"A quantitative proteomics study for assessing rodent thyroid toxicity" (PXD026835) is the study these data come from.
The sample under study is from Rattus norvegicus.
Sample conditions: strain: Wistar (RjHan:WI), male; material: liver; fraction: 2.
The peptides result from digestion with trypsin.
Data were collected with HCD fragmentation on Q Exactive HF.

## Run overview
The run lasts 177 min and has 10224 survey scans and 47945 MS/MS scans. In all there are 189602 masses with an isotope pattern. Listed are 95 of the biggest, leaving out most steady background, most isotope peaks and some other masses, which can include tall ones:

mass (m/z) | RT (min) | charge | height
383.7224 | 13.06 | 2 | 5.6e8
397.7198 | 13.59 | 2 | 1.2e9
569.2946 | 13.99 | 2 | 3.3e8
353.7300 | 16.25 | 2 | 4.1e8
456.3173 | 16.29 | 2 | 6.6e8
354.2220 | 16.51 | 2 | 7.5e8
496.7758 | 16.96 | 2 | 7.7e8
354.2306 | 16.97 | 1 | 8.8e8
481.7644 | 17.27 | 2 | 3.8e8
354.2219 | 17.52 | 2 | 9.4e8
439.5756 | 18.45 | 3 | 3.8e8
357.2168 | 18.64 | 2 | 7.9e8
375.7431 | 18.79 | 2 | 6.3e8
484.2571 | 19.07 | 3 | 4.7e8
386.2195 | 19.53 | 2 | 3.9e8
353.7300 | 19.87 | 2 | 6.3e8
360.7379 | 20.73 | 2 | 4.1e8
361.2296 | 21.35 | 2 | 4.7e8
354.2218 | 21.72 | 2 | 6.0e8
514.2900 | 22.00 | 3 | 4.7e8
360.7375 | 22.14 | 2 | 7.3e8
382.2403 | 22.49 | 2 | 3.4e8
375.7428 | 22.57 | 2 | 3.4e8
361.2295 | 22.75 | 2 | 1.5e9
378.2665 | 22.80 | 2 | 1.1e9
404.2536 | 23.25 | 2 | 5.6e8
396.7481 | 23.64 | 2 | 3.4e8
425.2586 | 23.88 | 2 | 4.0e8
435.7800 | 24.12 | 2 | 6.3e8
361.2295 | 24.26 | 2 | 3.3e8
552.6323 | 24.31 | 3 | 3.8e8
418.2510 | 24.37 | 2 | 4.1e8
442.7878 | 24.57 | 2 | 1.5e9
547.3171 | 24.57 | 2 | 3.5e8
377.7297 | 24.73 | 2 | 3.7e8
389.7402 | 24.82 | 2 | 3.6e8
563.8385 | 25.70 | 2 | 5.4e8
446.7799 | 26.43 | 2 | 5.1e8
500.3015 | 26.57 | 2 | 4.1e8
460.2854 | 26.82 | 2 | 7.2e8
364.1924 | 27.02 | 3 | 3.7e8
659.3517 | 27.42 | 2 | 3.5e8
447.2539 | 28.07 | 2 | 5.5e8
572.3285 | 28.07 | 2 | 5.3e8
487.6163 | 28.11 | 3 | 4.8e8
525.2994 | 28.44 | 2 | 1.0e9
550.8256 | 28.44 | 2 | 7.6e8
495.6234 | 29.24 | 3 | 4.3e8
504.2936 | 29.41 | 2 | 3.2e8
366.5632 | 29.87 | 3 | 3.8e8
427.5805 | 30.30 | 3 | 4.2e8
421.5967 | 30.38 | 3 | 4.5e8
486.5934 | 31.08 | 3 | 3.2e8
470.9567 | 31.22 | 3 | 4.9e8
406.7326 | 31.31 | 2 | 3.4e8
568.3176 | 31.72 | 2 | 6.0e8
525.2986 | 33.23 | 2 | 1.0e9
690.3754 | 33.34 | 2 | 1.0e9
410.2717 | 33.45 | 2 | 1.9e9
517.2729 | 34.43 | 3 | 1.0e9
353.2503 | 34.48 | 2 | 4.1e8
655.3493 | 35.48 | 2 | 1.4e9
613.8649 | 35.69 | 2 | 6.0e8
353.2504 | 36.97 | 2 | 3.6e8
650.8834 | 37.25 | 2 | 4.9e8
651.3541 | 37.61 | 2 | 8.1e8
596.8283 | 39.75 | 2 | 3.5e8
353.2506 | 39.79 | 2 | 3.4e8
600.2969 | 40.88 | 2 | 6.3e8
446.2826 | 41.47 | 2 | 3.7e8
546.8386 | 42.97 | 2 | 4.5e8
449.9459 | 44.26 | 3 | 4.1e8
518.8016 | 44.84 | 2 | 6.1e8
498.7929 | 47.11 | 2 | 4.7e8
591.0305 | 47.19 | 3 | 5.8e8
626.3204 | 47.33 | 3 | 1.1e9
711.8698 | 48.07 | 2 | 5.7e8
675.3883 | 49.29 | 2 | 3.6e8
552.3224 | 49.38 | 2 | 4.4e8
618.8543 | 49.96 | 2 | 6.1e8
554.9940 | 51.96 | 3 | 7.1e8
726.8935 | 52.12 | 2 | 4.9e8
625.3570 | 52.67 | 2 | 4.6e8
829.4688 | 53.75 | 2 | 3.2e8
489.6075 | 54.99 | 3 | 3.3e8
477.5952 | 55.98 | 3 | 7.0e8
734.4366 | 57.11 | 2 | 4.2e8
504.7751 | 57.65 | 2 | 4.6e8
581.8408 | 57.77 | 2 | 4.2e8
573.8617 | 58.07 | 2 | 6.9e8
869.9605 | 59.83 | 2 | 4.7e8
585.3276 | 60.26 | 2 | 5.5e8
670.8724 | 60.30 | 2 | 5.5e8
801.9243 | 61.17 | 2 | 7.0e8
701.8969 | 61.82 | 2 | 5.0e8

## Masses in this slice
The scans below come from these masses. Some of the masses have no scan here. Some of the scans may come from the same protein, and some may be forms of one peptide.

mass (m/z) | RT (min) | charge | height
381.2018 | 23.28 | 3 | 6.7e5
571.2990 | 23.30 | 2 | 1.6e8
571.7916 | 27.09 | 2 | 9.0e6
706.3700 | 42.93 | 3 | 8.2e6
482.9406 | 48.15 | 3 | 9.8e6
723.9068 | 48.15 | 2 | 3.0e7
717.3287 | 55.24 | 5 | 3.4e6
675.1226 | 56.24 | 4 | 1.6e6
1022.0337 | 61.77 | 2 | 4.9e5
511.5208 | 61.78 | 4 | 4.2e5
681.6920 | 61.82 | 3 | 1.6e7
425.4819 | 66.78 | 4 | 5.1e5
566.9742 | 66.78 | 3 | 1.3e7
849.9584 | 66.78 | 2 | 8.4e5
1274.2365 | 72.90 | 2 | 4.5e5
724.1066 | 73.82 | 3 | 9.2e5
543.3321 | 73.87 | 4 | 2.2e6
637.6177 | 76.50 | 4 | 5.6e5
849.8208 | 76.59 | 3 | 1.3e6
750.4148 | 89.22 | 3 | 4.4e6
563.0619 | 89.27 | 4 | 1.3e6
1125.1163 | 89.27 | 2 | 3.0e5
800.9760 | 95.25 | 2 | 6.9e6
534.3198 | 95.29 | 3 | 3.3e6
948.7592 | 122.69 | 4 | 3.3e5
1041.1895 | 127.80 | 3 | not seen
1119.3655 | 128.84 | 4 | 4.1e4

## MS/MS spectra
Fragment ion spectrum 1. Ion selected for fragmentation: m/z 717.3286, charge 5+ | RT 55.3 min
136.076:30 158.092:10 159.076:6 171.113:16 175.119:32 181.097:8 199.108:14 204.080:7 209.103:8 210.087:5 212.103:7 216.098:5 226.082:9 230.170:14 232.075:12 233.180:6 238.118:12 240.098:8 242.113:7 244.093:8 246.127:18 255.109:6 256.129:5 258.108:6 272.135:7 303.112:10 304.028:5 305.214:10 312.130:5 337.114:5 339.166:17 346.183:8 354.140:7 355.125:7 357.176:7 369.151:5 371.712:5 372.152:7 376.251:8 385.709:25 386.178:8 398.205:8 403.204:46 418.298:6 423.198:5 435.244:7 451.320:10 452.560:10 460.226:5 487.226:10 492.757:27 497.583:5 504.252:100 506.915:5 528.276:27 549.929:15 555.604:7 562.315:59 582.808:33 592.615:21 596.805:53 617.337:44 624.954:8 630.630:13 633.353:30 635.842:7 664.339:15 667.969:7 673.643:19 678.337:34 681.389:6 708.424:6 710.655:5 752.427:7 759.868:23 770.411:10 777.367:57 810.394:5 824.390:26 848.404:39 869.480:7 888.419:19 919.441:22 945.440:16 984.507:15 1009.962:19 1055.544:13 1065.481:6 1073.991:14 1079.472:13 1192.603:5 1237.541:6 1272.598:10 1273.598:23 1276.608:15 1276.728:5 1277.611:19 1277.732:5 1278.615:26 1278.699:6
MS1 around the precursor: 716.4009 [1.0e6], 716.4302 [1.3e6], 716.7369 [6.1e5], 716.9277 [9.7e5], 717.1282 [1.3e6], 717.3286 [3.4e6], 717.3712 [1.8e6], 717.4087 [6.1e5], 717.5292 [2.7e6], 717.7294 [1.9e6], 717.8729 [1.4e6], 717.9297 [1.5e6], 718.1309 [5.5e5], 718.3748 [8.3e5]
Peaks accounted for: {"175.119": "y1+", "346.183": "y3+", "403.204": "y4+", "504.252": "y5+", "617.337": "y6+", "777.367": "y7+", "848.404": "y8+", "919.441": "y9+", "460.226": "y9++", "1079.472": "y10+", "1237.541": "y12+", "376.251": "b1+", "562.315": "b3+", "633.353": "b4+", "770.411": "b5+", "385.709": "b5++", "869.480": "b6+", "435.244": "b6++", "984.507": "b7+", "492.757": "b7++", "1055.544": "b8+", "528.276": "b8++", "1192.603": "b9+", "596.805": "b9++", "398.205": "b9+++", "678.337": "b10++", "452.560": "b10+++", "759.868": "b11++", "506.915": "b11+++", "824.390": "b12++", "549.929": "b12+++", "888.419": "b13++", "592.615": "b13+++", "945.440": "b14++", "630.630": "b14+++", "1009.962": "b15++", "673.643": "b15+++", "1073.991": "b16++", "158.092": "y1-NH3+", "272.135": "y2-NH3+", "386.178": "y4-NH3+", "487.226": "y5-NH3+", "1065.481": "b16-NH3++", "159.076": "int. TG", "171.113": "int. PT-CO", "181.097": "int. PT-H2O", "199.108": "int. PT", "204.080": "int. C[Carbamidomethyl]A-CO", "209.103": "int. AH", "216.098": "int. TGG", "226.082": "int. NE-H2O", "232.075": "int. C[Carbamidomethyl]A", "238.118": "int. PTG-H2O", "240.098": "int. EQ-H2O", "244.093": "int. NE", "256.129": "int. PTG", "258.108": "int. EQ", "303.112": "int. C[Carbamidomethyl]AA", "354.140": "int. EQN-H2O", "357.176": "int. PTGT", "372.152": "int. EQN", "423.198": "int. DAHV", "136.076": "imm(Y)", "305.214": "cleaved tag"}
Leading candidate: [TMTpro]-AADAHVDAHYYEQNEQPTGTC[Carbamidomethyl]AAC[Carbamidomethyl]ITGGNR isolated at M+1, probability 99%
Protein: Adenosine kinase (Adk, Q64640)

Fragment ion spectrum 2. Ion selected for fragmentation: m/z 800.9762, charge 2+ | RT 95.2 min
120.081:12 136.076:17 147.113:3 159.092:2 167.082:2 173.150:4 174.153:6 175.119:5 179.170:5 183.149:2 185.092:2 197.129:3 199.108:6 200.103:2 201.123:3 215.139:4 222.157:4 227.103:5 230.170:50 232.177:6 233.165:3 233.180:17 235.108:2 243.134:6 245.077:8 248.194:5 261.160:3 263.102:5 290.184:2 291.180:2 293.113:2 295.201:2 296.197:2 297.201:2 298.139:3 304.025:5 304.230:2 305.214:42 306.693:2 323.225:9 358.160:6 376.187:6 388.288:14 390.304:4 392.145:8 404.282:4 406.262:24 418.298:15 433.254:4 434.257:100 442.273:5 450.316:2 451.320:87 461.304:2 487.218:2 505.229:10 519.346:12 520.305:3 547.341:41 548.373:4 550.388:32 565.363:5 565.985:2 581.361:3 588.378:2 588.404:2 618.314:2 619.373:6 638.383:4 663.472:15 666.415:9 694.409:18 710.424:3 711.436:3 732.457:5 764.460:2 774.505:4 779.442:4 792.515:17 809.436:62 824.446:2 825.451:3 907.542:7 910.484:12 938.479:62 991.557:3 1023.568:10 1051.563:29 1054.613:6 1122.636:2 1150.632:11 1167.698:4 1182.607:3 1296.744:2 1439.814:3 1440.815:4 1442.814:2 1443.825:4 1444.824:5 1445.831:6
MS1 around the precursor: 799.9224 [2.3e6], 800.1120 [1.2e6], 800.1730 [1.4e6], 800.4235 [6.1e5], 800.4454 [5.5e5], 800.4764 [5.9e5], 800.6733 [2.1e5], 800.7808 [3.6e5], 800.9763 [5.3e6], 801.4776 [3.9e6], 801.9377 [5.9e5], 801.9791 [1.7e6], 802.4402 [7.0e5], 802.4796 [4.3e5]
Peaks accounted for: {"451.320": "y1+", "550.388": "y2+", "663.472": "y3+", "792.515": "y4+", "907.542": "y5+", "1054.613": "y6+", "1167.698": "y7+", "434.257": "b1+", "547.341": "b2+", "694.409": "b3+", "809.436": "b4+", "938.479": "b5+", "1051.563": "b6+", "1150.632": "b7+", "774.505": "y4-H2O+", "406.262": "a1+", "519.346": "a2+", "666.415": "a3+", "910.484": "a5+", "1023.568": "a6+", "1122.636": "a7+", "215.139": "int. EL-CO", "233.165": "int. LF-CO", "235.108": "int. FD-CO", "243.134": "int. EL", "245.077": "int. DE", "261.160": "int. LF", "263.102": "int. FD", "358.160": "int. DEL", "376.187": "int. LFD", "392.145": "int. FDE", "505.229": "int. LFDE", "120.081": "imm(F)", "305.214": "cleaved tag"}
Leading candidate: [TMTpro]-ELFDELVK[TMTpro], probability 99%
Protein: Adenosine kinase (Adk, Q64640)

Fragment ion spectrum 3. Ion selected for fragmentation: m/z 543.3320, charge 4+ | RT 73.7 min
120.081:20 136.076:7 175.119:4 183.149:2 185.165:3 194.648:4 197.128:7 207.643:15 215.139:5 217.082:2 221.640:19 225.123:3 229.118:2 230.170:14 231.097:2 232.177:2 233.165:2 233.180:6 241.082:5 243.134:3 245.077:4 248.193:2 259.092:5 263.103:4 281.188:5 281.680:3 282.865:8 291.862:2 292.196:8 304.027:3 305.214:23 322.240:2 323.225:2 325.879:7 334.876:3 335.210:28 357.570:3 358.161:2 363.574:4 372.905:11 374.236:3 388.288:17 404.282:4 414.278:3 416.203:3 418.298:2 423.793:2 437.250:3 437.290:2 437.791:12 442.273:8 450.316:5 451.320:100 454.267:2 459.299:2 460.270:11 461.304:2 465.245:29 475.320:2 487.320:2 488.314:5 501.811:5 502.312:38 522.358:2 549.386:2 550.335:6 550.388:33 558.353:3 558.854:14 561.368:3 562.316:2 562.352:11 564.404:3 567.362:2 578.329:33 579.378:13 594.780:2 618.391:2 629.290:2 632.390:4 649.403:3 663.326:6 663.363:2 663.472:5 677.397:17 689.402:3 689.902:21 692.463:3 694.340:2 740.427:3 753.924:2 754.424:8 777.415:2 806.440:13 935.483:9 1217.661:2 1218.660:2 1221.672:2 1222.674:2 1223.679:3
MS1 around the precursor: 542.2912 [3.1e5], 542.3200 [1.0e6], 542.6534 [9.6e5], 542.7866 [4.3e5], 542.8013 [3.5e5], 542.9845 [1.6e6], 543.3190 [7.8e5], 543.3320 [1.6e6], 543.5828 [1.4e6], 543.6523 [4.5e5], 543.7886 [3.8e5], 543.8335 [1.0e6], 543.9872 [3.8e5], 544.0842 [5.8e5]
Relative to scan 2, this peptide measures about 569.36 Da heavier. Recurring here: that scan's y1+, y2+ and y3+.
Peaks accounted for: {"451.320": "y1+", "550.388": "y2+", "663.472": "y3+", "442.273": "b1+", "221.640": "b1++", "437.791": "b2++", "292.196": "b2+++", "502.312": "b3++", "335.210": "b3+++", "558.854": "b4++", "372.905": "b4+++", "632.390": "b5++", "689.902": "b6++", "460.270": "b6+++", "754.424": "b7++", "414.278": "a1+", "215.139": "int. EL-CO", "217.082": "int. DE-CO", "225.123": "int. EL-H2O", "243.134": "int. EL", "245.077": "int. DE", "263.103": "int. FD", "358.161": "int. DEL", "562.352": "int. K[TMTpro]E", "120.081": "imm(F)", "305.214": "cleaved tag"}
Leading candidate: [TMTpro]-HK[TMTpro]ELFDELVK[TMTpro], probability 99%
Protein: Adenosine kinase (Adk, Q64640)

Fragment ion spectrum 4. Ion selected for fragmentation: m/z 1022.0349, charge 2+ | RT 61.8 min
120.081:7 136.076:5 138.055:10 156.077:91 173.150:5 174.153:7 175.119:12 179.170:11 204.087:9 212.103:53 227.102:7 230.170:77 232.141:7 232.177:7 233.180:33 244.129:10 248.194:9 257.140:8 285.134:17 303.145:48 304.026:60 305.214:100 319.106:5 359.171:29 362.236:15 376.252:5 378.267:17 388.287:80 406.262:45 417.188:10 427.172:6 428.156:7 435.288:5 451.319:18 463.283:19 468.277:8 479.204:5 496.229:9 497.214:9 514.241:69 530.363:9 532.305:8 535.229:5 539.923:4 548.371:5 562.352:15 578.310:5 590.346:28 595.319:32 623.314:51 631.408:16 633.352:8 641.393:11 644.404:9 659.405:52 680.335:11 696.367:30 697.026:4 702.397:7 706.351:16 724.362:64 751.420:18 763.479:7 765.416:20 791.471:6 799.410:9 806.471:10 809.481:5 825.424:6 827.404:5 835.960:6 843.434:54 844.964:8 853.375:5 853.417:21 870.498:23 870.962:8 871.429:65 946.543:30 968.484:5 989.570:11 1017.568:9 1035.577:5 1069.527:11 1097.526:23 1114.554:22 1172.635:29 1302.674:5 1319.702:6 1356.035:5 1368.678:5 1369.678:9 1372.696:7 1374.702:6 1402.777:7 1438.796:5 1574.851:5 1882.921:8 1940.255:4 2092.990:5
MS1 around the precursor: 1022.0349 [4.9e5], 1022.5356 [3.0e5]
Peaks accounted for: {"156.077": "y1+", "303.145": "y2+", "417.188": "y3+", "514.241": "y4+", "946.543": "y5+", "1172.635": "y7+", "1319.702": "y8+", "406.262": "b1+", "463.283": "b2+", "623.314": "b3+", "724.362": "b4+", "871.429": "b5+", "968.484": "b6+", "1097.526": "b7+", "765.416": "b8++", "870.962": "b10++", "285.134": "y2-H2O+", "496.229": "y4-H2O+", "497.214": "y4-NH3+", "578.310": "y7-NH3++", "1302.674": "y8-NH3+", "706.351": "b4-H2O+", "853.417": "b5-H2O+", "378.267": "a1+", "435.288": "a2+", "595.319": "a3+", "696.367": "a4+", "843.434": "a5+", "1069.527": "a7+", "319.106": "int. GC[Carbamidomethyl]T", "359.171": "int. PNF", "641.393": "int. PEK[TMTpro]-H2O", "644.404": "int. K[TMTpro]PN", "659.405": "int. PEK[TMTpro]", "791.471": "int. K[TMTpro]PNF", "806.471": "int. FPEK[TMTpro]", "870.498": "int. PEK[TMTpro]PN", "1017.568": "int. PEK[TMTpro]PNF", "120.081": "imm(F)", "305.214": "cleaved tag"}
Leading candidate: [TMTpro]-TGC[Carbamidomethyl]TFPEK[TMTpro]PNFH, probability 99%
Protein: a variant or close relative of Adenosine kinase (Adk, Q64640)

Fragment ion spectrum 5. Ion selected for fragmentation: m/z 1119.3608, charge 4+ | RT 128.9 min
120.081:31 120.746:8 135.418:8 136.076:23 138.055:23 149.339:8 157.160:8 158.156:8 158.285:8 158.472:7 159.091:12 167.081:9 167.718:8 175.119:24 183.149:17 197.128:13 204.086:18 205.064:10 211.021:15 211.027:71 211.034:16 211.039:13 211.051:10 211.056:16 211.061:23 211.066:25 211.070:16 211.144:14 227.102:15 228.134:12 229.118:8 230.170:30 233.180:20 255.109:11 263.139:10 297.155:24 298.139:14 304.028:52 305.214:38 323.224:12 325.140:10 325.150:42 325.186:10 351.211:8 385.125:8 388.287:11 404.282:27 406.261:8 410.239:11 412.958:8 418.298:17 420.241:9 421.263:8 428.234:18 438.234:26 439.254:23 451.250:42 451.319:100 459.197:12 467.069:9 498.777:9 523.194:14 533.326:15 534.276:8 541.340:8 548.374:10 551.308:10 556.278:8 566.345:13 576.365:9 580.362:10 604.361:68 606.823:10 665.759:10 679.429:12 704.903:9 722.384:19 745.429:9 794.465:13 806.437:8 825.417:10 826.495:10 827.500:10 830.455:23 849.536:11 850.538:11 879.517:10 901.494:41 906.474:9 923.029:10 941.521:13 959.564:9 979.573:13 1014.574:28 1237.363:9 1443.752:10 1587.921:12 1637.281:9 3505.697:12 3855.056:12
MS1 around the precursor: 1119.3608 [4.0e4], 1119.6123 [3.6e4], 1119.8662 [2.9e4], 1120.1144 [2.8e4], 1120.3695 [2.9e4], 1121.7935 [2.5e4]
Peaks accounted for: {"451.319": "y1+", "566.345": "y2+", "679.429": "y3+", "826.495": "y4+", "941.521": "y5+", "1587.921": "y8+", "794.465": "y8++", "879.517": "y10++", "923.029": "y11++", "979.573": "y12++", "404.282": "b1+", "533.326": "b2+", "604.361": "b3+", "830.455": "b5+", "901.494": "b6+", "1014.574": "b7+", "1443.752": "b11+", "576.365": "a3+", "298.139": "int. EAP", "325.186": "int. NPL", "439.254": "int. PLLD", "120.081": "imm(F)", "305.214": "cleaved tag", "827.500": "y4+ isotope"}
Leading candidate: [TMTpro]-VEAPEALSENVLFGM[Oxidation]GNPLLDISAVVDK[TMTpro]DFLDK[TMTpro], probability 99%
Protein: Adenosine kinase (Adk, Q64640)

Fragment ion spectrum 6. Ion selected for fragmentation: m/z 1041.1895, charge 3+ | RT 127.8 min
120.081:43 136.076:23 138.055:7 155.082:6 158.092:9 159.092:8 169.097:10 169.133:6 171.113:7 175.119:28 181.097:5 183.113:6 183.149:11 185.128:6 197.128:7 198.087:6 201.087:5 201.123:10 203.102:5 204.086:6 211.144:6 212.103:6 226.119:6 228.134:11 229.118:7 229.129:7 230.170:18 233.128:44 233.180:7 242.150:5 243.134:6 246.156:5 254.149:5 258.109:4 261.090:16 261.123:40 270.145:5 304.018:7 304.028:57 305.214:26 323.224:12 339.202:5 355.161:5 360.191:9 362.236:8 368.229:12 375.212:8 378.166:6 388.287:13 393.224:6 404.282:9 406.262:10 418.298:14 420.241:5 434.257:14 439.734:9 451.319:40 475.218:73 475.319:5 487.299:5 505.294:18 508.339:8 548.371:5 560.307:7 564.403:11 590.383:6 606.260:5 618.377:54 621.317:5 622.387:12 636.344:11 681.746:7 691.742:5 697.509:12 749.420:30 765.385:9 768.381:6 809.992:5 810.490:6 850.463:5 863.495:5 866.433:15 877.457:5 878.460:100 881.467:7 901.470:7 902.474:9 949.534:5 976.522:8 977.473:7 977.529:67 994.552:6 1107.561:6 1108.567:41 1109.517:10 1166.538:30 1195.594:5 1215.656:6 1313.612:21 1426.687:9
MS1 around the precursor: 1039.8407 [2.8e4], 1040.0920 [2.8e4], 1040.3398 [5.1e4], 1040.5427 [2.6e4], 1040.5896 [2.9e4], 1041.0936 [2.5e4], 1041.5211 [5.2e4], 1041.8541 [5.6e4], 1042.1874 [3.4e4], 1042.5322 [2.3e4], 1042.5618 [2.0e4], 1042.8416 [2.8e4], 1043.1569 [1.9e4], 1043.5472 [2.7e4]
Peaks accounted for: {"175.119": "y1+", "246.156": "y2+", "393.224": "y3+", "636.344": "y6+", "765.385": "y7+", "866.433": "y8+", "1109.517": "y10+", "1166.538": "y11+", "1313.612": "y12+", "1426.687": "y13+", "434.257": "b1+", "505.294": "b2+", "618.377": "b3+", "749.420": "b4+", "878.460": "b5+", "977.529": "b6+", "1108.567": "b7+", "158.092": "y1-NH3+", "229.129": "y2-NH3+", "375.212": "y3-H2O+", "977.473": "y9-H2O+", "406.262": "a1+", "590.383": "a3+", "850.463": "a5+", "949.534": "a6+", "185.128": "int. AL", "201.087": "int. EA", "201.123": "int. EV-CO", "229.118": "int. EV", "233.128": "int. PY-CO", "261.090": "int. ME", "261.123": "int. PY", "360.191": "int. PYV", "378.166": "int. YVD", "475.218": "int. PYVD", "120.081": "imm(F)", "136.076": "imm(Y)", "305.214": "cleaved tag"}
Leading candidate: [TMTpro]-EALMEVMPYVDILFGNETEAATFAR, probability 99%
Protein: Adenosine kinase (Adk, Q64640)

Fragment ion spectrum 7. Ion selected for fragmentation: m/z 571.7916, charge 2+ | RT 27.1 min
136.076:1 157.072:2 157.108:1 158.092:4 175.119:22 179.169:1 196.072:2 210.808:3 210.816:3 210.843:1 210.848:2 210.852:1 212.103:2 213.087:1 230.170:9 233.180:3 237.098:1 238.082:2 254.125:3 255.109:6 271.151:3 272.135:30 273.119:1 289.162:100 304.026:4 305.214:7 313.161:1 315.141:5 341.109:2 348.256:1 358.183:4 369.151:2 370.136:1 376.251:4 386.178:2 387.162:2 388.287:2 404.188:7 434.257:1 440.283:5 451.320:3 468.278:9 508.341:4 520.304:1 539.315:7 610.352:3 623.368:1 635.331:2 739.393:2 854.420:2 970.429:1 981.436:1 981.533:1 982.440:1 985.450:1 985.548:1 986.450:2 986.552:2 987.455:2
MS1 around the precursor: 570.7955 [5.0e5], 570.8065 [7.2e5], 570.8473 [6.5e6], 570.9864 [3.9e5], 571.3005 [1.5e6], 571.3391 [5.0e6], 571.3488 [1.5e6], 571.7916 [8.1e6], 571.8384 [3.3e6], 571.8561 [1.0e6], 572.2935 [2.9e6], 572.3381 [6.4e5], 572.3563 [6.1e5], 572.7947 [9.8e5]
Peaks accounted for: {"175.119": "y1+", "289.162": "y2+", "404.188": "y3+", "468.278": "b1+", "539.315": "b2+", "610.352": "b3+", "739.393": "b4+", "854.420": "b5+", "157.108": "y1-H2O+", "158.092": "y1-NH3+", "271.151": "y2-H2O+", "272.135": "y2-NH3+", "386.178": "y3-H2O+", "387.162": "y3-NH3+", "440.283": "a1+", "136.076": "imm(Y)", "305.214": "cleaved tag"}
Leading candidate: [TMTpro]-YAAEN[Deamidated]NR, probability 99%
Protein: Adenosine kinase (Adk, Q64640)

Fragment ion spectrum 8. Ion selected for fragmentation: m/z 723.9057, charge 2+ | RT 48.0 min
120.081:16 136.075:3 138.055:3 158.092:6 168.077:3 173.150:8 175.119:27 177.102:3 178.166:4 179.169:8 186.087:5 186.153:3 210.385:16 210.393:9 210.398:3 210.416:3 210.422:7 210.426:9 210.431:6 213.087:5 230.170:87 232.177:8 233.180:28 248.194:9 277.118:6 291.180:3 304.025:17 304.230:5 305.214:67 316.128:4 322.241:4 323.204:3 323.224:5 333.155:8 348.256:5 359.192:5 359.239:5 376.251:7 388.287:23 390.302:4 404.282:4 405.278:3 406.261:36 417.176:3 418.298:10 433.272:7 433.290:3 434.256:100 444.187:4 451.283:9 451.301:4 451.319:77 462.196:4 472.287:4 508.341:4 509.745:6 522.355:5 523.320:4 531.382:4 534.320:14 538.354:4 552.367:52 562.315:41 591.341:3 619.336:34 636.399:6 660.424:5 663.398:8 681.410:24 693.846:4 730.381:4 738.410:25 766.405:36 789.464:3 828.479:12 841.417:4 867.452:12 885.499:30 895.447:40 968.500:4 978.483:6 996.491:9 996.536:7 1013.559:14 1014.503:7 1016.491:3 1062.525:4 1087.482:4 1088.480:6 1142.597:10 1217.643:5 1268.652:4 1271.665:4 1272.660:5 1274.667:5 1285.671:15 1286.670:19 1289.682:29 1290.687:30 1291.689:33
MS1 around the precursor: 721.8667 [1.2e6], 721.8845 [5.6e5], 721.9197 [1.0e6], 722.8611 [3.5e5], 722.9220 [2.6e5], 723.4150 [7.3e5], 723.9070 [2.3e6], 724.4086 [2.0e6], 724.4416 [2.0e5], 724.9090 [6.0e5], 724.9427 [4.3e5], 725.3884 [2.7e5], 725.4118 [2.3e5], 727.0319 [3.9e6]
Peaks accounted for: {"451.319": "y1+", "552.367": "y2+", "681.410": "y3+", "828.479": "y4+", "885.499": "y5+", "1013.559": "y6+", "434.256": "b1+", "562.315": "b2+", "619.336": "b3+", "766.405": "b4+", "895.447": "b5+", "996.491": "b6+", "663.398": "y3-H2O+", "996.536": "y6-NH3+", "978.483": "b6-H2O+", "406.261": "a1+", "534.320": "a2+", "591.341": "a3+", "738.410": "a4+", "867.452": "a5+", "968.500": "a6+", "158.092": "int. QG-CO", "186.087": "int. QG", "277.118": "int. FE", "333.155": "int. QGF", "462.196": "int. QGFE", "120.081": "imm(F)", "305.214": "cleaved tag"}
Leading candidate: [TMTpro]-EQGFETK[TMTpro], probability 99%
Protein: Adenosine kinase (Adk, Q64640)

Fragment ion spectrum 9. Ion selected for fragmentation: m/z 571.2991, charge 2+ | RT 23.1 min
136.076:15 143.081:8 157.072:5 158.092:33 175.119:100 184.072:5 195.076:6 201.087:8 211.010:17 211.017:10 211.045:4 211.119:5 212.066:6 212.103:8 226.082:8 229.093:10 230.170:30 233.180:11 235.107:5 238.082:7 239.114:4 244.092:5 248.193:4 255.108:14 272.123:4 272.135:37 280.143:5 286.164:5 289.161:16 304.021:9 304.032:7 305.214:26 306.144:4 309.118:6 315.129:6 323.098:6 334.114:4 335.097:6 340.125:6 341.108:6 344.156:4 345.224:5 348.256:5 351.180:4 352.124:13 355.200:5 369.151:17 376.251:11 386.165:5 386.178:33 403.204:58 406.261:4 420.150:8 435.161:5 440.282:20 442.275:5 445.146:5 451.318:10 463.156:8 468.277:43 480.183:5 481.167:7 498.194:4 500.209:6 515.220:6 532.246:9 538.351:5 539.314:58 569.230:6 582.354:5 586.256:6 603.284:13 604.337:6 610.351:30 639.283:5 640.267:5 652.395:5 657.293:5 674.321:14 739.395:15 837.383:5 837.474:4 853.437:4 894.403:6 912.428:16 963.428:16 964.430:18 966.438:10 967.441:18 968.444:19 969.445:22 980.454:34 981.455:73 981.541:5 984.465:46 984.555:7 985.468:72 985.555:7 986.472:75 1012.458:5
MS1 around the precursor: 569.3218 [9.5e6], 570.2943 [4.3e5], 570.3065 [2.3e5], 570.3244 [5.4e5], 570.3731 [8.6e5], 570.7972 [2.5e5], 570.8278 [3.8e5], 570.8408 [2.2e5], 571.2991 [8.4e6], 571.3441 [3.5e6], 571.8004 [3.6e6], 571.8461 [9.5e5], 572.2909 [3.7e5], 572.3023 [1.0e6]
Compared with scan 7, this peptide measures about 0.99 Da lighter. Shared peaks include that scan's b1+, b2+, b3+, b4+, y1+ and y2+. Moved by the same mass: that scan's b5+ to 853.437, y3+ to 403.204.
Peaks accounted for: {"175.119": "y1+", "289.161": "y2+", "403.204": "y3+", "532.246": "y4+", "603.284": "y5+", "674.321": "y6+", "468.277": "b1+", "539.314": "b2+", "610.351": "b3+", "739.395": "b4+", "853.437": "b5+", "158.092": "y1-NH3+", "272.135": "y2-NH3+", "386.178": "y3-NH3+", "515.220": "y4-NH3+", "586.256": "y5-NH3+", "657.293": "y6-NH3+", "440.282": "a1+", "582.354": "a3+", "272.123": "int. AAE", "315.129": "int. AEN", "386.165": "int. AAEN", "136.076": "imm(Y)", "305.214": "cleaved tag"}
Leading candidate: [TMTpro]-YAAENNR, probability 99%
Protein: Adenosine kinase (Adk, Q64640)

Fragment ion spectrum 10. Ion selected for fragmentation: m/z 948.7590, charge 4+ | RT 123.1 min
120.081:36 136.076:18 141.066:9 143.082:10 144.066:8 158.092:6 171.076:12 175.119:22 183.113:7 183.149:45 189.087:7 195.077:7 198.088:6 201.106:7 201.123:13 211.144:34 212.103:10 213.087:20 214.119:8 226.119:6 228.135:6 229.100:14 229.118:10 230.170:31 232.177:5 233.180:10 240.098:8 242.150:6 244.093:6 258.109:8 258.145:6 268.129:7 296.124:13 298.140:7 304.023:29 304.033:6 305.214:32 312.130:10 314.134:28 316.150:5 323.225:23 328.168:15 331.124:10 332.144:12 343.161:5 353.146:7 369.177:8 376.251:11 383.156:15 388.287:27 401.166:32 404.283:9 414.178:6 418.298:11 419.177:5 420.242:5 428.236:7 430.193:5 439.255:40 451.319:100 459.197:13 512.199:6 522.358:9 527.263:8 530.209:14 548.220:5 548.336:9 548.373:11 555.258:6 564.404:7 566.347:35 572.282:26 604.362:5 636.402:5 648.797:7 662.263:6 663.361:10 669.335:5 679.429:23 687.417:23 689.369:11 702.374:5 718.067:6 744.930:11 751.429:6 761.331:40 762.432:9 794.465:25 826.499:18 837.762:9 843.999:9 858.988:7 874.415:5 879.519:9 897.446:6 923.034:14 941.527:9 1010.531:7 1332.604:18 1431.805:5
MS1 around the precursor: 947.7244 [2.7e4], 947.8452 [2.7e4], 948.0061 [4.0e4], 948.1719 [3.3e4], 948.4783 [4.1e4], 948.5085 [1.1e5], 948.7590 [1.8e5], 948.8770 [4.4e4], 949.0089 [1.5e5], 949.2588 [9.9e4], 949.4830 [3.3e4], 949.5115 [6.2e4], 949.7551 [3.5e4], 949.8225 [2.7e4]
Peaks accounted for: {"451.319": "y1+", "566.347": "y2+", "679.429": "y3+", "826.499": "y4+", "941.527": "y5+", "687.417": "y6++", "744.930": "y7++", "794.465": "y8++", "843.999": "y9++", "879.519": "y10++", "923.034": "y11++", "144.066": "b1+", "332.144": "b3+", "419.177": "b4+", "548.220": "b5+", "662.263": "b6+", "761.331": "b7+", "874.415": "b8+", "548.336": "y2-H2O+", "213.087": "b2-H2O+", "314.134": "b3-H2O+", "401.166": "b4-H2O+", "530.209": "b5-H2O+", "1332.604": "b13-CH4SO+", "258.145": "int. SAV", "298.140": "int. DIS-H2O", "316.150": "int. DIS", "331.124": "int. SEN", "343.161": "int. ENV", "430.193": "int. SENV", "439.255": "int. PLLD", "663.361": "int. DK[TMTpro]D", "762.432": "int. VDK[TMTpro]D", "120.081": "imm(F)", "305.214": "cleaved tag"}
Leading candidate: [Acetyl]-TSTSENVLFGM[Oxidation]GNPLLDISAVVDK[TMTpro]DFLDK[TMTpro], probability 90%
Protein: a variant or close relative of Adenosine kinase (Adk, Q64640)

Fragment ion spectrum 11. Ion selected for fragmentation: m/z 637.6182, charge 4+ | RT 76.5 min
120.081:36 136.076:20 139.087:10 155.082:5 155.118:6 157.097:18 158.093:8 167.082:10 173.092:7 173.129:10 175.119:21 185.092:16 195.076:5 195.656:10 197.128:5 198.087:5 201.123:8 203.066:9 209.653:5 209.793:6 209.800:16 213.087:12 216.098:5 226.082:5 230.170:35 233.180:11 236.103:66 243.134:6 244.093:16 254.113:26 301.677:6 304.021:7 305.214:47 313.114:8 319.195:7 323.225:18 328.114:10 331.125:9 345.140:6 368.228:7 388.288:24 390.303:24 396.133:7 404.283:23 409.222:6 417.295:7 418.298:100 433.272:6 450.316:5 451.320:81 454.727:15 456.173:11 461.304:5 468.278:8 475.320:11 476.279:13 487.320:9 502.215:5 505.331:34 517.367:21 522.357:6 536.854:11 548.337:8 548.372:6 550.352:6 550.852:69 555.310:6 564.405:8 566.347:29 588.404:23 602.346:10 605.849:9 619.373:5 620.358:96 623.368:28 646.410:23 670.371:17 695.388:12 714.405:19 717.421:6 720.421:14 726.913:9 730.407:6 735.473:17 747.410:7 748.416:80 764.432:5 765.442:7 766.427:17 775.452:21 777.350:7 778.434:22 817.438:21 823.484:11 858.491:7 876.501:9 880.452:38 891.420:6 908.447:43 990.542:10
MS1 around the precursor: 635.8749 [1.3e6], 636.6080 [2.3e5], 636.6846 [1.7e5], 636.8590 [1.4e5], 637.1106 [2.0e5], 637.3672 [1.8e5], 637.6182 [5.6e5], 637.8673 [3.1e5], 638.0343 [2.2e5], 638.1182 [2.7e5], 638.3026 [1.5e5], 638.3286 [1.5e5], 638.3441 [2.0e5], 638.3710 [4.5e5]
Peaks accounted for: {"451.320": "y1+", "566.347": "y2+", "695.388": "y3+", "766.427": "y4+", "468.278": "b1+", "555.310": "b2+", "550.852": "b4++", "714.405": "b7++", "778.434": "b8++", "548.337": "y2-H2O+", "748.416": "y4-H2O+", "328.114": "int. PN[Deamidated]D", "456.173": "int. PN[Deamidated]DQ", "136.076": "imm(Y)", "305.214": "cleaved tag"}
Leading candidate: [TMTpro]-YSLK[TMTpro]PN[Deamidated]DQILAEDK[TMTpro], probability 95%
Protein: Adenosine kinase (Adk, Q64640)

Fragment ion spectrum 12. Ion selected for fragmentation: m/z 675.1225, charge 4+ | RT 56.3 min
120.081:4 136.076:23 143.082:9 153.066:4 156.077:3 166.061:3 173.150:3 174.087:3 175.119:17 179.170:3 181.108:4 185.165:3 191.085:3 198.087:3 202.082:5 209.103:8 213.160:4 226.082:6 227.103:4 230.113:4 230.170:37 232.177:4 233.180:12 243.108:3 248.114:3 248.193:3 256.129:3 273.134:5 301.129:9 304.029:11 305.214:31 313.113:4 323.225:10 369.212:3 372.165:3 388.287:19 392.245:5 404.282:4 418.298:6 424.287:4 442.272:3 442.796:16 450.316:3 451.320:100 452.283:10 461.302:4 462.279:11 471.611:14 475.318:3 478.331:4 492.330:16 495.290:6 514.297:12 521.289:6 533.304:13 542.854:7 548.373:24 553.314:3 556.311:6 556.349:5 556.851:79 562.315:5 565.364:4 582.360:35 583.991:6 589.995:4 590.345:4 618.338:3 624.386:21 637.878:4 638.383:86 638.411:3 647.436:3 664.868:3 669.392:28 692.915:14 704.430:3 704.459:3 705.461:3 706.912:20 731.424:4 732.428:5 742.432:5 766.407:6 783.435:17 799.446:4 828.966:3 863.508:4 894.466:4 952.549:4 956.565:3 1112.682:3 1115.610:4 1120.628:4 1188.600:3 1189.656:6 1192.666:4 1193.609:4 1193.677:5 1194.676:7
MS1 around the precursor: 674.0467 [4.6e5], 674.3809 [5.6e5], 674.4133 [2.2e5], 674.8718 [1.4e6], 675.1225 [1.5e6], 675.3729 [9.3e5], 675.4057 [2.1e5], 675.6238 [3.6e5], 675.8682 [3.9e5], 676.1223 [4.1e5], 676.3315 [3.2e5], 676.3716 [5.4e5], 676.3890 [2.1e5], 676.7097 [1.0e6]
Peaks accounted for: {"451.320": "y1+", "582.360": "y2+", "669.392": "y3+", "783.435": "y4+", "452.283": "b1+", "442.796": "b2++", "492.330": "b3++", "556.851": "b4++", "638.383": "b5++", "706.912": "b6++", "471.611": "b6+++", "742.432": "b7++", "495.290": "b7+++", "514.297": "b8+++", "799.446": "b9++", "533.304": "b9+++", "562.315": "b10+++", "766.407": "y4-NH3+", "894.466": "y5-NH3+", "424.287": "a1+", "174.087": "int. NS-CO", "181.108": "int. HA-CO", "202.082": "int. NS", "209.103": "int. HA", "230.113": "int. TQ", "243.108": "int. QN", "273.134": "int. YH-CO", "301.129": "int. YH", "372.165": "int. YHA", "120.081": "imm(F)", "136.076": "imm(Y)", "305.214": "cleaved tag"}
Leading candidate: [TMTpro]-FK[TMTpro]VEYHAGGSTQNSMK[TMTpro] isolated at M+1, probability 99%
Protein: Adenosine kinase (Adk, Q64640)

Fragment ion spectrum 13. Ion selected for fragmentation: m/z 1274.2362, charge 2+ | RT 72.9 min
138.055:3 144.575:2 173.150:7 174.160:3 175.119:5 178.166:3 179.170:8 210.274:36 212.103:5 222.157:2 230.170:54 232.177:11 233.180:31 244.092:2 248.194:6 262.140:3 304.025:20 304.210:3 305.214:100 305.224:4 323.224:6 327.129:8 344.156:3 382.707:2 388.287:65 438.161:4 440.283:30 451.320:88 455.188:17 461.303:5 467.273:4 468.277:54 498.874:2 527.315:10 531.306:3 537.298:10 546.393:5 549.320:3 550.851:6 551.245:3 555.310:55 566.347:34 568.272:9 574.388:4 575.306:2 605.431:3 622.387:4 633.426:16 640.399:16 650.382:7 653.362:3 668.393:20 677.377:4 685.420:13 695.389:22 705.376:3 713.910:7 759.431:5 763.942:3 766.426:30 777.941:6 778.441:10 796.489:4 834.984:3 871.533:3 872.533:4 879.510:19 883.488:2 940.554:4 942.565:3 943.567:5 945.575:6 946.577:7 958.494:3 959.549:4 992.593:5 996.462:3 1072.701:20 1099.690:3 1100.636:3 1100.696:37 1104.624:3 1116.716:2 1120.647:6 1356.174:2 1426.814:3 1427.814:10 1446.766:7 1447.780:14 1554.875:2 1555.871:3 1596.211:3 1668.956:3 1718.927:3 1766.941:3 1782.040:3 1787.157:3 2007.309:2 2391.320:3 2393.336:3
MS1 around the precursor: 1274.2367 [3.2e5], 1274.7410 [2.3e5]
Peaks accounted for: {"451.320": "y1+", "566.347": "y2+", "695.389": "y3+", "766.426": "y4+", "879.510": "y5+", "992.593": "y6+", "1120.647": "y7+", "1446.766": "y10+", "468.277": "b1+", "555.310": "b2+", "668.393": "b3+", "1100.696": "b4+", "1426.814": "b7+", "713.910": "b7++", "1554.875": "b8+", "777.941": "b8++", "549.320": "y2-NH3+", "677.377": "y3-H2O+", "537.298": "b2-H2O+", "650.382": "b3-H2O+", "440.283": "a1+", "527.315": "a2+", "640.399": "a3+", "1072.701": "a4+", "212.103": "int. PN", "244.092": "int. DQ", "327.129": "int. PND", "455.188": "int. PNDQ", "546.393": "int. LK[TMTpro]", "568.272": "int. PNDQI", "633.426": "int. SLK[TMTpro]", "759.431": "int. K[TMTpro]PND", "305.214": "cleaved tag", "778.441": "b8++ isotope", "1427.814": "b7+ isotope", "1447.780": "y10+ isotope", "1555.871": "b8+ isotope"}
Leading candidate: [TMTpro]-YSLK[TMTpro]PNDQILAEDK[TMTpro] isolated at M+1, probability 98%
Protein: Adenosine kinase (Adk, Q64640)

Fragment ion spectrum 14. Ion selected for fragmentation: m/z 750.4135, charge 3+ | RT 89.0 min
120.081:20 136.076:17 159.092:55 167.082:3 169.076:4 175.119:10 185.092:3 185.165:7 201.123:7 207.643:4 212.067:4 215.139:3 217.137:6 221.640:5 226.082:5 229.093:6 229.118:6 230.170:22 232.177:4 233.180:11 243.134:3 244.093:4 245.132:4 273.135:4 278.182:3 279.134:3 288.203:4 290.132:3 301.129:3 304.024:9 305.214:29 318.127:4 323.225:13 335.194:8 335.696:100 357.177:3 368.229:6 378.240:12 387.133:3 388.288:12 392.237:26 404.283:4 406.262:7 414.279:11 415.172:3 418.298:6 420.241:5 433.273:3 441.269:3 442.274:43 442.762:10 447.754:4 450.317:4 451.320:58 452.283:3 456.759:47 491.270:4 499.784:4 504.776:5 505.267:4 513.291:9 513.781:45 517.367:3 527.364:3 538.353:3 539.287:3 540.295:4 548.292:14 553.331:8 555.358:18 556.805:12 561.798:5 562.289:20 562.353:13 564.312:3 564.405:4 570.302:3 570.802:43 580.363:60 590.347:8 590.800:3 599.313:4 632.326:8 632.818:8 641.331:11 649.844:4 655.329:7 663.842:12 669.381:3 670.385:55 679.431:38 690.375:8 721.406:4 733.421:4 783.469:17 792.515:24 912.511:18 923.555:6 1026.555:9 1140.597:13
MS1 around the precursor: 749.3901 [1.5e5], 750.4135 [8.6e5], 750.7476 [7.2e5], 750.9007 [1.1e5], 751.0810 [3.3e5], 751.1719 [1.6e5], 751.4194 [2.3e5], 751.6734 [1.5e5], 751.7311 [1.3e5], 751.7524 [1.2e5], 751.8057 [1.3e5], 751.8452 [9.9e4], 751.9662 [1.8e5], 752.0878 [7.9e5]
Peaks accounted for: {"451.320": "y1+", "580.363": "y2+", "679.431": "y3+", "792.515": "y4+", "923.555": "y5+", "442.274": "b1+", "221.640": "b1++", "555.358": "b2+", "278.182": "b2++", "670.385": "b3+", "335.696": "b3++", "783.469": "b4+", "392.237": "b4++", "912.511": "b5+", "456.759": "b5++", "1026.555": "b6+", "513.781": "b6++", "1140.597": "b7+", "570.802": "b7++", "663.842": "b8++", "562.353": "y2-H2O+", "447.754": "b5-H2O++", "504.776": "b6-H2O++", "505.267": "b6-NH3++", "561.798": "b7-H2O++", "562.289": "b7-NH3++", "655.329": "b8-NH3++", "414.279": "a1+", "527.364": "a2+", "201.123": "int. LD-CO", "215.139": "int. LE-CO", "217.137": "int. ML-CO", "226.082": "int. EN-H2O", "229.093": "int. NN", "229.118": "int. LD", "243.134": "int. LE", "244.093": "int. EN", "245.132": "int. ML", "273.135": "int. NW-CO", "290.132": "int. WM-CO", "301.129": "int. NW", "318.127": "int. WM", "357.177": "int. LEN", "415.172": "int. NNW", "159.092": "imm(W)", "305.214": "cleaved tag"}
Leading candidate: [TMTpro]-HLDLENNWMLVEK[TMTpro], probability 99%
Protein: Adenosine kinase (Adk, Q64640)

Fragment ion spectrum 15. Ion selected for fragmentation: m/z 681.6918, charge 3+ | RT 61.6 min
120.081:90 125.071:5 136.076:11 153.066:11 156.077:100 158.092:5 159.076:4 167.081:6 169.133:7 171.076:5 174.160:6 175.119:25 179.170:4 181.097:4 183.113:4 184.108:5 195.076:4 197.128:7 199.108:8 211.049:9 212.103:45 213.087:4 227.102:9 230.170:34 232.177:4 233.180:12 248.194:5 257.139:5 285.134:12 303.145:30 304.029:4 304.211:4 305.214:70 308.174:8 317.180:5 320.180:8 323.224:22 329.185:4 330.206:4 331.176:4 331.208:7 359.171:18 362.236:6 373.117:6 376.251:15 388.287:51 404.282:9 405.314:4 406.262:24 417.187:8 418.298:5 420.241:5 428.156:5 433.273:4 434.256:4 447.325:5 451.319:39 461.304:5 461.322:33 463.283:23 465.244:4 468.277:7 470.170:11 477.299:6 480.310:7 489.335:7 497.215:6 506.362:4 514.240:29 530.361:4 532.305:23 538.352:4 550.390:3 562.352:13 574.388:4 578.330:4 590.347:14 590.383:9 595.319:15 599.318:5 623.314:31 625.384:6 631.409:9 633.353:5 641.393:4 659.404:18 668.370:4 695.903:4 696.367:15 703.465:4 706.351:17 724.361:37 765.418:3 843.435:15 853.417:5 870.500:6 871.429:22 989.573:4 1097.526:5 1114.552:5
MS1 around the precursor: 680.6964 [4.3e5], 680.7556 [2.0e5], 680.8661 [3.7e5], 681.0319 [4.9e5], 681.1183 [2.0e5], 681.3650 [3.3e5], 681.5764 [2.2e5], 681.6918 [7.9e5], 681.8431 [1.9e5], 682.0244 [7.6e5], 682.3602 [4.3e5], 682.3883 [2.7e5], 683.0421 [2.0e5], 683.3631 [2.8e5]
The same neutral mass as scan 4, in a different charge state and at about the same time. Recurring here: scan 4's b4+, b5+, b7+, b8++, y1+, y2+, y3+ and y4+.
Peaks accounted for: {"156.077": "y1+", "303.145": "y2+", "417.187": "y3+", "514.240": "y4+", "406.262": "b1+", "463.283": "b2+", "623.314": "b3+", "724.361": "b4+", "871.429": "b5+", "1097.526": "b7+", "765.418": "b8++", "285.134": "y2-H2O+", "497.215": "y4-NH3+", "706.351": "b4-H2O+", "853.417": "b5-H2O+", "595.319": "a3+", "696.367": "a4+", "843.435": "a5+", "359.171": "int. PNF", "641.393": "int. PEK[TMTpro]-H2O", "659.404": "int. PEK[TMTpro]", "870.500": "int. PEK[TMTpro]PN", "120.081": "imm(F)", "305.214": "cleaved tag"}
Leading candidate: [TMTpro]-TGC[Carbamidomethyl]TFPEK[TMTpro]PNFH, probability 99%
Protein: a variant or close relative of Adenosine kinase (Adk, Q64640)

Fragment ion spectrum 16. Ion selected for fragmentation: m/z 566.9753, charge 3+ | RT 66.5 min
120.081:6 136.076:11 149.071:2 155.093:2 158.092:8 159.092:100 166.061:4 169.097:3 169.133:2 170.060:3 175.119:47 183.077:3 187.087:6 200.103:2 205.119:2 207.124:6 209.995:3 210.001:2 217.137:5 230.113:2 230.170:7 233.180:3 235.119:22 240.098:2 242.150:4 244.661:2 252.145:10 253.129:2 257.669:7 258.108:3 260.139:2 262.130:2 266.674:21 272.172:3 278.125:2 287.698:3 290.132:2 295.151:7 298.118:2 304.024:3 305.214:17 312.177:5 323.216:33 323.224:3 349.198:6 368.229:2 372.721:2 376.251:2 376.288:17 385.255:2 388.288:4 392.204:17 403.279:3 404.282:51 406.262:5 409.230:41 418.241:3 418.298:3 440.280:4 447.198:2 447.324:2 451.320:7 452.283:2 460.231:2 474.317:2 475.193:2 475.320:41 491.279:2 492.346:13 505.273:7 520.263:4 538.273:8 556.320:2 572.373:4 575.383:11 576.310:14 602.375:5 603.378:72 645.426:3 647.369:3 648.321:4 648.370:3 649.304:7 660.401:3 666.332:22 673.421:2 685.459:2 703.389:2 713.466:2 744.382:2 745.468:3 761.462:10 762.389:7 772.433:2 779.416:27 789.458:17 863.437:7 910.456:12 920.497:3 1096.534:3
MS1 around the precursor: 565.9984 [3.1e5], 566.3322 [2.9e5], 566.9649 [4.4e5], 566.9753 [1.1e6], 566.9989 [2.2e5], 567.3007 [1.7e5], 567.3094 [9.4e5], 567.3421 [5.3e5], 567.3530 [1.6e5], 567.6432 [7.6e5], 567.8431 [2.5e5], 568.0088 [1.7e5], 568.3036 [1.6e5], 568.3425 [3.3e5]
Peaks accounted for: {"175.119": "y1+", "312.177": "y2+", "409.230": "y3+", "205.119": "y3++", "538.273": "y4+", "666.332": "y5+", "779.416": "y6+", "910.456": "y7+", "1096.534": "y8+", "648.321": "y10++", "404.282": "b1+", "475.320": "b2+", "603.378": "b3+", "789.458": "b4+", "920.497": "b5+", "158.092": "y1-NH3+", "295.151": "y2-NH3+", "392.204": "y3-NH3+", "520.263": "y4-H2O+", "649.304": "y5-NH3+", "762.389": "y6-NH3+", "772.433": "b4-NH3+", "376.288": "a1+", "447.324": "a2+", "575.383": "a3+", "761.462": "a4+", "200.103": "int. AQ", "207.124": "int. PH-CO", "230.113": "int. QE-CO", "235.119": "int. PH", "240.098": "int. QE-H2O", "242.150": "int. IQ", "258.108": "int. QE", "159.092": "imm(W)", "305.214": "cleaved tag"}
Leading candidate: [TMTpro]-VAQWMIQEPHR, probability 99%
Protein: Adenosine kinase (Adk, Q64640)

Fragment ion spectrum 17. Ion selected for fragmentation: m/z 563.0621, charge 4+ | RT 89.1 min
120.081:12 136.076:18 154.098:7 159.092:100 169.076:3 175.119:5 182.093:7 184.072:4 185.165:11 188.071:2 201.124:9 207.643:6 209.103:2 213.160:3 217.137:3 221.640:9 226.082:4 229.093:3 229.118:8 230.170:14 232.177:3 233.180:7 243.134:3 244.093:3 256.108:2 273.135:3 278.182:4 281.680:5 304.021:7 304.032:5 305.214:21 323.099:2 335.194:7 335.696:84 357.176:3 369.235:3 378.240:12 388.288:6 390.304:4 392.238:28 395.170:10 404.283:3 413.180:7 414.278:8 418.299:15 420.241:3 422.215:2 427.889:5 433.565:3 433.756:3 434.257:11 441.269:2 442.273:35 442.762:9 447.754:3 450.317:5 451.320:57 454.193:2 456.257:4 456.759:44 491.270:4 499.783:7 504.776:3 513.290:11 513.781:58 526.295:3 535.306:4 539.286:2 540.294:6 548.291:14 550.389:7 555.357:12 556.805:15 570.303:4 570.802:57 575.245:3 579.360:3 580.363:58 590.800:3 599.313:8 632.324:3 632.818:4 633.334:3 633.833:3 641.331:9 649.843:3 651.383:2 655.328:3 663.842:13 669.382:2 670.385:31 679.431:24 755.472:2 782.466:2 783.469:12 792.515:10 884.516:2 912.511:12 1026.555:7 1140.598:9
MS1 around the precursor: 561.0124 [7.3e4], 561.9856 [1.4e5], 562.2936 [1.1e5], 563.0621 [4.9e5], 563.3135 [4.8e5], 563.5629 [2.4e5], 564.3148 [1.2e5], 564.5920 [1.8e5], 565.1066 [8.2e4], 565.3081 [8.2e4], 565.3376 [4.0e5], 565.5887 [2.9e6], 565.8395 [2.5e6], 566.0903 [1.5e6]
The same neutral mass as scan 14, at another charge and at about the same time. Recurring here: that scan's b6++, b7+, b7++, b8++, y1+, y2+, y3+ and y4+.
Peaks accounted for: {"451.320": "y1+", "580.363": "y2+", "679.431": "y3+", "792.515": "y4+", "442.273": "b1+", "221.640": "b1++", "555.357": "b2+", "278.182": "b2++", "670.385": "b3+", "335.696": "b3++", "783.469": "b4+", "392.238": "b4++", "912.511": "b5+", "456.759": "b5++", "1026.555": "b6+", "513.781": "b6++", "1140.598": "b7+", "570.802": "b7++", "663.842": "b8++", "281.680": "y2-H2O++", "447.754": "b5-H2O++", "504.776": "b6-H2O++", "655.328": "b8-NH3++", "414.278": "a1+", "755.472": "a4+", "884.516": "a5+", "185.165": "int. LV-CO", "201.124": "int. LD-CO", "213.160": "int. LV", "226.082": "int. EN-H2O", "229.093": "int. NN", "229.118": "int. LD", "243.134": "int. LE", "244.093": "int. EN", "357.176": "int. LEN", "159.092": "imm(W)", "305.214": "cleaved tag"}
Leading candidate: [TMTpro]-HLDLENNWMLVEK[TMTpro], probability 99%
Protein: Adenosine kinase (Adk, Q64640)

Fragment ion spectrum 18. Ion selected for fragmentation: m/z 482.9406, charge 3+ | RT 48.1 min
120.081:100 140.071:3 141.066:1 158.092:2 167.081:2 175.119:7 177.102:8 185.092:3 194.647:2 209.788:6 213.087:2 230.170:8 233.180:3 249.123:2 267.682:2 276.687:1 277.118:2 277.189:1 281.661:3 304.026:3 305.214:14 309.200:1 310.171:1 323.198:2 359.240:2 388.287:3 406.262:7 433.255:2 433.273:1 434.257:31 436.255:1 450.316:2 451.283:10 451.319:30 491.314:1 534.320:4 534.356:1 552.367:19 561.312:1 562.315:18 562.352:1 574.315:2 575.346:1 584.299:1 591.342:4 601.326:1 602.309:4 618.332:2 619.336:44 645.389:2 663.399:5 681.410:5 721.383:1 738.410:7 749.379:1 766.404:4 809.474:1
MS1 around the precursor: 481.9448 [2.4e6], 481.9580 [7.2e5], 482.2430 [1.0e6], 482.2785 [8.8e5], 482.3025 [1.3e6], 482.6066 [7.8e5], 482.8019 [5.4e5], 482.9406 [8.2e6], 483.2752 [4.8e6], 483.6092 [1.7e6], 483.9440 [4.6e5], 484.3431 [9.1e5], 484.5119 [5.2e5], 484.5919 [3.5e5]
Same neutral mass as scan 8, in a different charge state and at about the same time. The peaks in common include scan 8's b1+, b2+, b3+, b4+, y1+, y2+ and y3+.
Peaks accounted for: {"451.319": "y1+", "552.367": "y2+", "276.687": "y2++", "681.410": "y3+", "434.257": "b1+", "562.315": "b2+", "619.336": "b3+", "766.404": "b4+", "534.356": "y2-H2O+", "267.682": "y2-H2O++", "663.399": "y3-H2O+", "601.326": "b3-H2O+", "602.309": "b3-NH3+", "749.379": "b4-NH3+", "406.262": "a1+", "534.320": "a2+", "591.342": "a3+", "738.410": "a4+", "249.123": "int. FE-CO", "277.118": "int. FE", "120.081": "imm(F)", "305.214": "cleaved tag"}
Leading candidate: [TMTpro]-EQGFETK[TMTpro], probability 99%
Protein: Adenosine kinase (Adk, Q64640)

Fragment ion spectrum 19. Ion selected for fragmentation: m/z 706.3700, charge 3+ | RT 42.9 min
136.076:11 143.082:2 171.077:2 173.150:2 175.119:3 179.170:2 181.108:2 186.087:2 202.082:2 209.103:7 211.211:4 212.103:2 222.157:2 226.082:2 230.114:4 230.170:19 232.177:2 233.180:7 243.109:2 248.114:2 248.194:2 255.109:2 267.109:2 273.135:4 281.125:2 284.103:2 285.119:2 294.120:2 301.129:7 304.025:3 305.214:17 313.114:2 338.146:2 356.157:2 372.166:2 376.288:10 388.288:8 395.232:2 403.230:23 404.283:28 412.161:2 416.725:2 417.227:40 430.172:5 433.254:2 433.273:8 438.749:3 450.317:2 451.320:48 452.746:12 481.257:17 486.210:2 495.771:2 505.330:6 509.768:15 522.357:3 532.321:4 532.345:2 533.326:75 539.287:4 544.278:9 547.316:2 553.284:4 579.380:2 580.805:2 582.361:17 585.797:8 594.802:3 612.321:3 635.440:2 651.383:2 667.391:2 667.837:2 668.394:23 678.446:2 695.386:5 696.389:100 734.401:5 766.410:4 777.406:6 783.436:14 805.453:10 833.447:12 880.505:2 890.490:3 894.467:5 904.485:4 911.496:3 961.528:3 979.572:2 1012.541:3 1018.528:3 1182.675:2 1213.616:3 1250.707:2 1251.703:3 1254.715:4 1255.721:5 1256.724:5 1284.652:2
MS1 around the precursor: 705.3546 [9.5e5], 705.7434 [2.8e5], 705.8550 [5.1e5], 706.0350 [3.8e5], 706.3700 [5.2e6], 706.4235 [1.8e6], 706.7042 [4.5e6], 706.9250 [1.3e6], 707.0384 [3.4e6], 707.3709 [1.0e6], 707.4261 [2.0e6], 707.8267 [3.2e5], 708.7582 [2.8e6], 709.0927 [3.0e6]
Peaks accounted for: {"451.320": "y1+", "582.361": "y2+", "783.436": "y4+", "911.496": "y5+", "1012.541": "y6+", "1213.616": "y9+", "1284.652": "y10+", "404.283": "b1+", "533.326": "b2+", "696.389": "b3+", "833.447": "b4+", "417.227": "b4++", "904.485": "b5+", "452.746": "b5++", "481.257": "b6++", "1018.528": "b7+", "509.768": "b7++", "553.284": "b8++", "667.837": "b10++", "651.383": "y3-H2O+", "766.410": "y4-NH3+", "894.467": "y5-NH3+", "544.278": "b8-H2O++", "594.802": "b9-H2O++", "376.288": "a1+", "505.330": "a2+", "668.394": "a3+", "805.453": "a4+", "181.108": "int. HA-CO", "186.087": "int. AGG", "202.082": "int. NS", "209.103": "int. HA", "212.103": "int. TQ-H2O", "230.114": "int. TQ", "243.109": "int. QN", "273.135": "int. YH-CO", "301.129": "int. YH", "372.166": "int. YHA", "412.161": "int. EYH-H2O", "430.172": "int. EYH", "136.076": "imm(Y)", "305.214": "cleaved tag"}
Leading candidate: [TMTpro]-VEYHAGGSTQNSMK[TMTpro], probability 99%
Protein: Adenosine kinase (Adk, Q64640)
Probably co-isolated: [TMTpro]-QNTELAK[TMTpro], 2+, precursor 706.42. Ions: y2+ 522.357, b2+ 547.316, y3+ 635.440, b4+ 777.406, b5+ 890.490, b6+ 961.528, y6+ 979.572

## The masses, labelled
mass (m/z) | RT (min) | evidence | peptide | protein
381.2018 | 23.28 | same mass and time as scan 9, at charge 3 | [TMTpro]-YAAENNR | Adk
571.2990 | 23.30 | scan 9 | [TMTpro]-YAAENNR | Adk
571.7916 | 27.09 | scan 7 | [TMTpro]-YAAEN[Deamidated]NR | Adk
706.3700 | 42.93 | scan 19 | [TMTpro]-VEYHAGGSTQNSMK[TMTpro] | Adk
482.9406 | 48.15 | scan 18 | [TMTpro]-EQGFETK[TMTpro] | Adk
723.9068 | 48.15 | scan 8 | [TMTpro]-EQGFETK[TMTpro] | Adk
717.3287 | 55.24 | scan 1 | [TMTpro]-AADAHVDAHYYEQNEQPTGTC[Carbamidomethyl]AAC[Carbamidomethyl]ITGGNR isolated at M+1 | Adk
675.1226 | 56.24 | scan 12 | [TMTpro]-FK[TMTpro]VEYHAGGSTQNSMK[TMTpro] isolated at M+1 | Adk
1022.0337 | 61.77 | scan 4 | [TMTpro]-TGC[Carbamidomethyl]TFPEK[TMTpro]PNFH | a variant or close relative of Adk
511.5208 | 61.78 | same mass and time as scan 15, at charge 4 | [TMTpro]-TGC[Carbamidomethyl]TFPEK[TMTpro]PNFH | a variant or close relative of Adk
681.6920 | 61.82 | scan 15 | [TMTpro]-TGC[Carbamidomethyl]TFPEK[TMTpro]PNFH | a variant or close relative of Adk
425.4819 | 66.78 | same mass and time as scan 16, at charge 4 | [TMTpro]-VAQWMIQEPHR | Adk
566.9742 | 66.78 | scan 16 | [TMTpro]-VAQWMIQEPHR | Adk
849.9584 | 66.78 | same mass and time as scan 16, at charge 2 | [TMTpro]-VAQWMIQEPHR | Adk
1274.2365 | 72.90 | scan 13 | [TMTpro]-YSLK[TMTpro]PNDQILAEDK[TMTpro] isolated at M+1 | Adk
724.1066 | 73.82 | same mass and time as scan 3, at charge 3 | [TMTpro]-HK[TMTpro]ELFDELVK[TMTpro] | Adk
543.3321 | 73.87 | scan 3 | [TMTpro]-HK[TMTpro]ELFDELVK[TMTpro] | Adk
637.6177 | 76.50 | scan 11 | [TMTpro]-YSLK[TMTpro]PN[Deamidated]DQILAEDK[TMTpro] | Adk
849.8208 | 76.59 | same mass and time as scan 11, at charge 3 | [TMTpro]-YSLK[TMTpro]PN[Deamidated]DQILAEDK[TMTpro] | Adk
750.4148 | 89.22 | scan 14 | [TMTpro]-HLDLENNWMLVEK[TMTpro] | Adk
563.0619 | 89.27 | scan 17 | [TMTpro]-HLDLENNWMLVEK[TMTpro] | Adk
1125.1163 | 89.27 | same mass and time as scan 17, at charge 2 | [TMTpro]-HLDLENNWMLVEK[TMTpro] | Adk
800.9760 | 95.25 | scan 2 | [TMTpro]-ELFDELVK[TMTpro] | Adk
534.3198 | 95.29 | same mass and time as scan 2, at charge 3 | [TMTpro]-ELFDELVK[TMTpro] | Adk
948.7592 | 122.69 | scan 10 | [Acetyl]-TSTSENVLFGM[Oxidation]GNPLLDISAVVDK[TMTpro]DFLDK[TMTpro] | a variant or close relative of Adk
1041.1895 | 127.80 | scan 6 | [TMTpro]-EALMEVMPYVDILFGNETEAATFAR | Adk
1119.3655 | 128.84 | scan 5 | [TMTpro]-VEAPEALSENVLFGM[Oxidation]GNPLLDISAVVDK[TMTpro]DFLDK[TMTpro] | Adk

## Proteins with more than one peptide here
- Scans 1, 2, 3, 4, 5, 6, 7, 8, 9, 10, 11, 12, 13, 14, 15, 16, 17, 18 and 19: 14 peptides of Adenosine kinase (Adk, Q64640) or of its close relatives.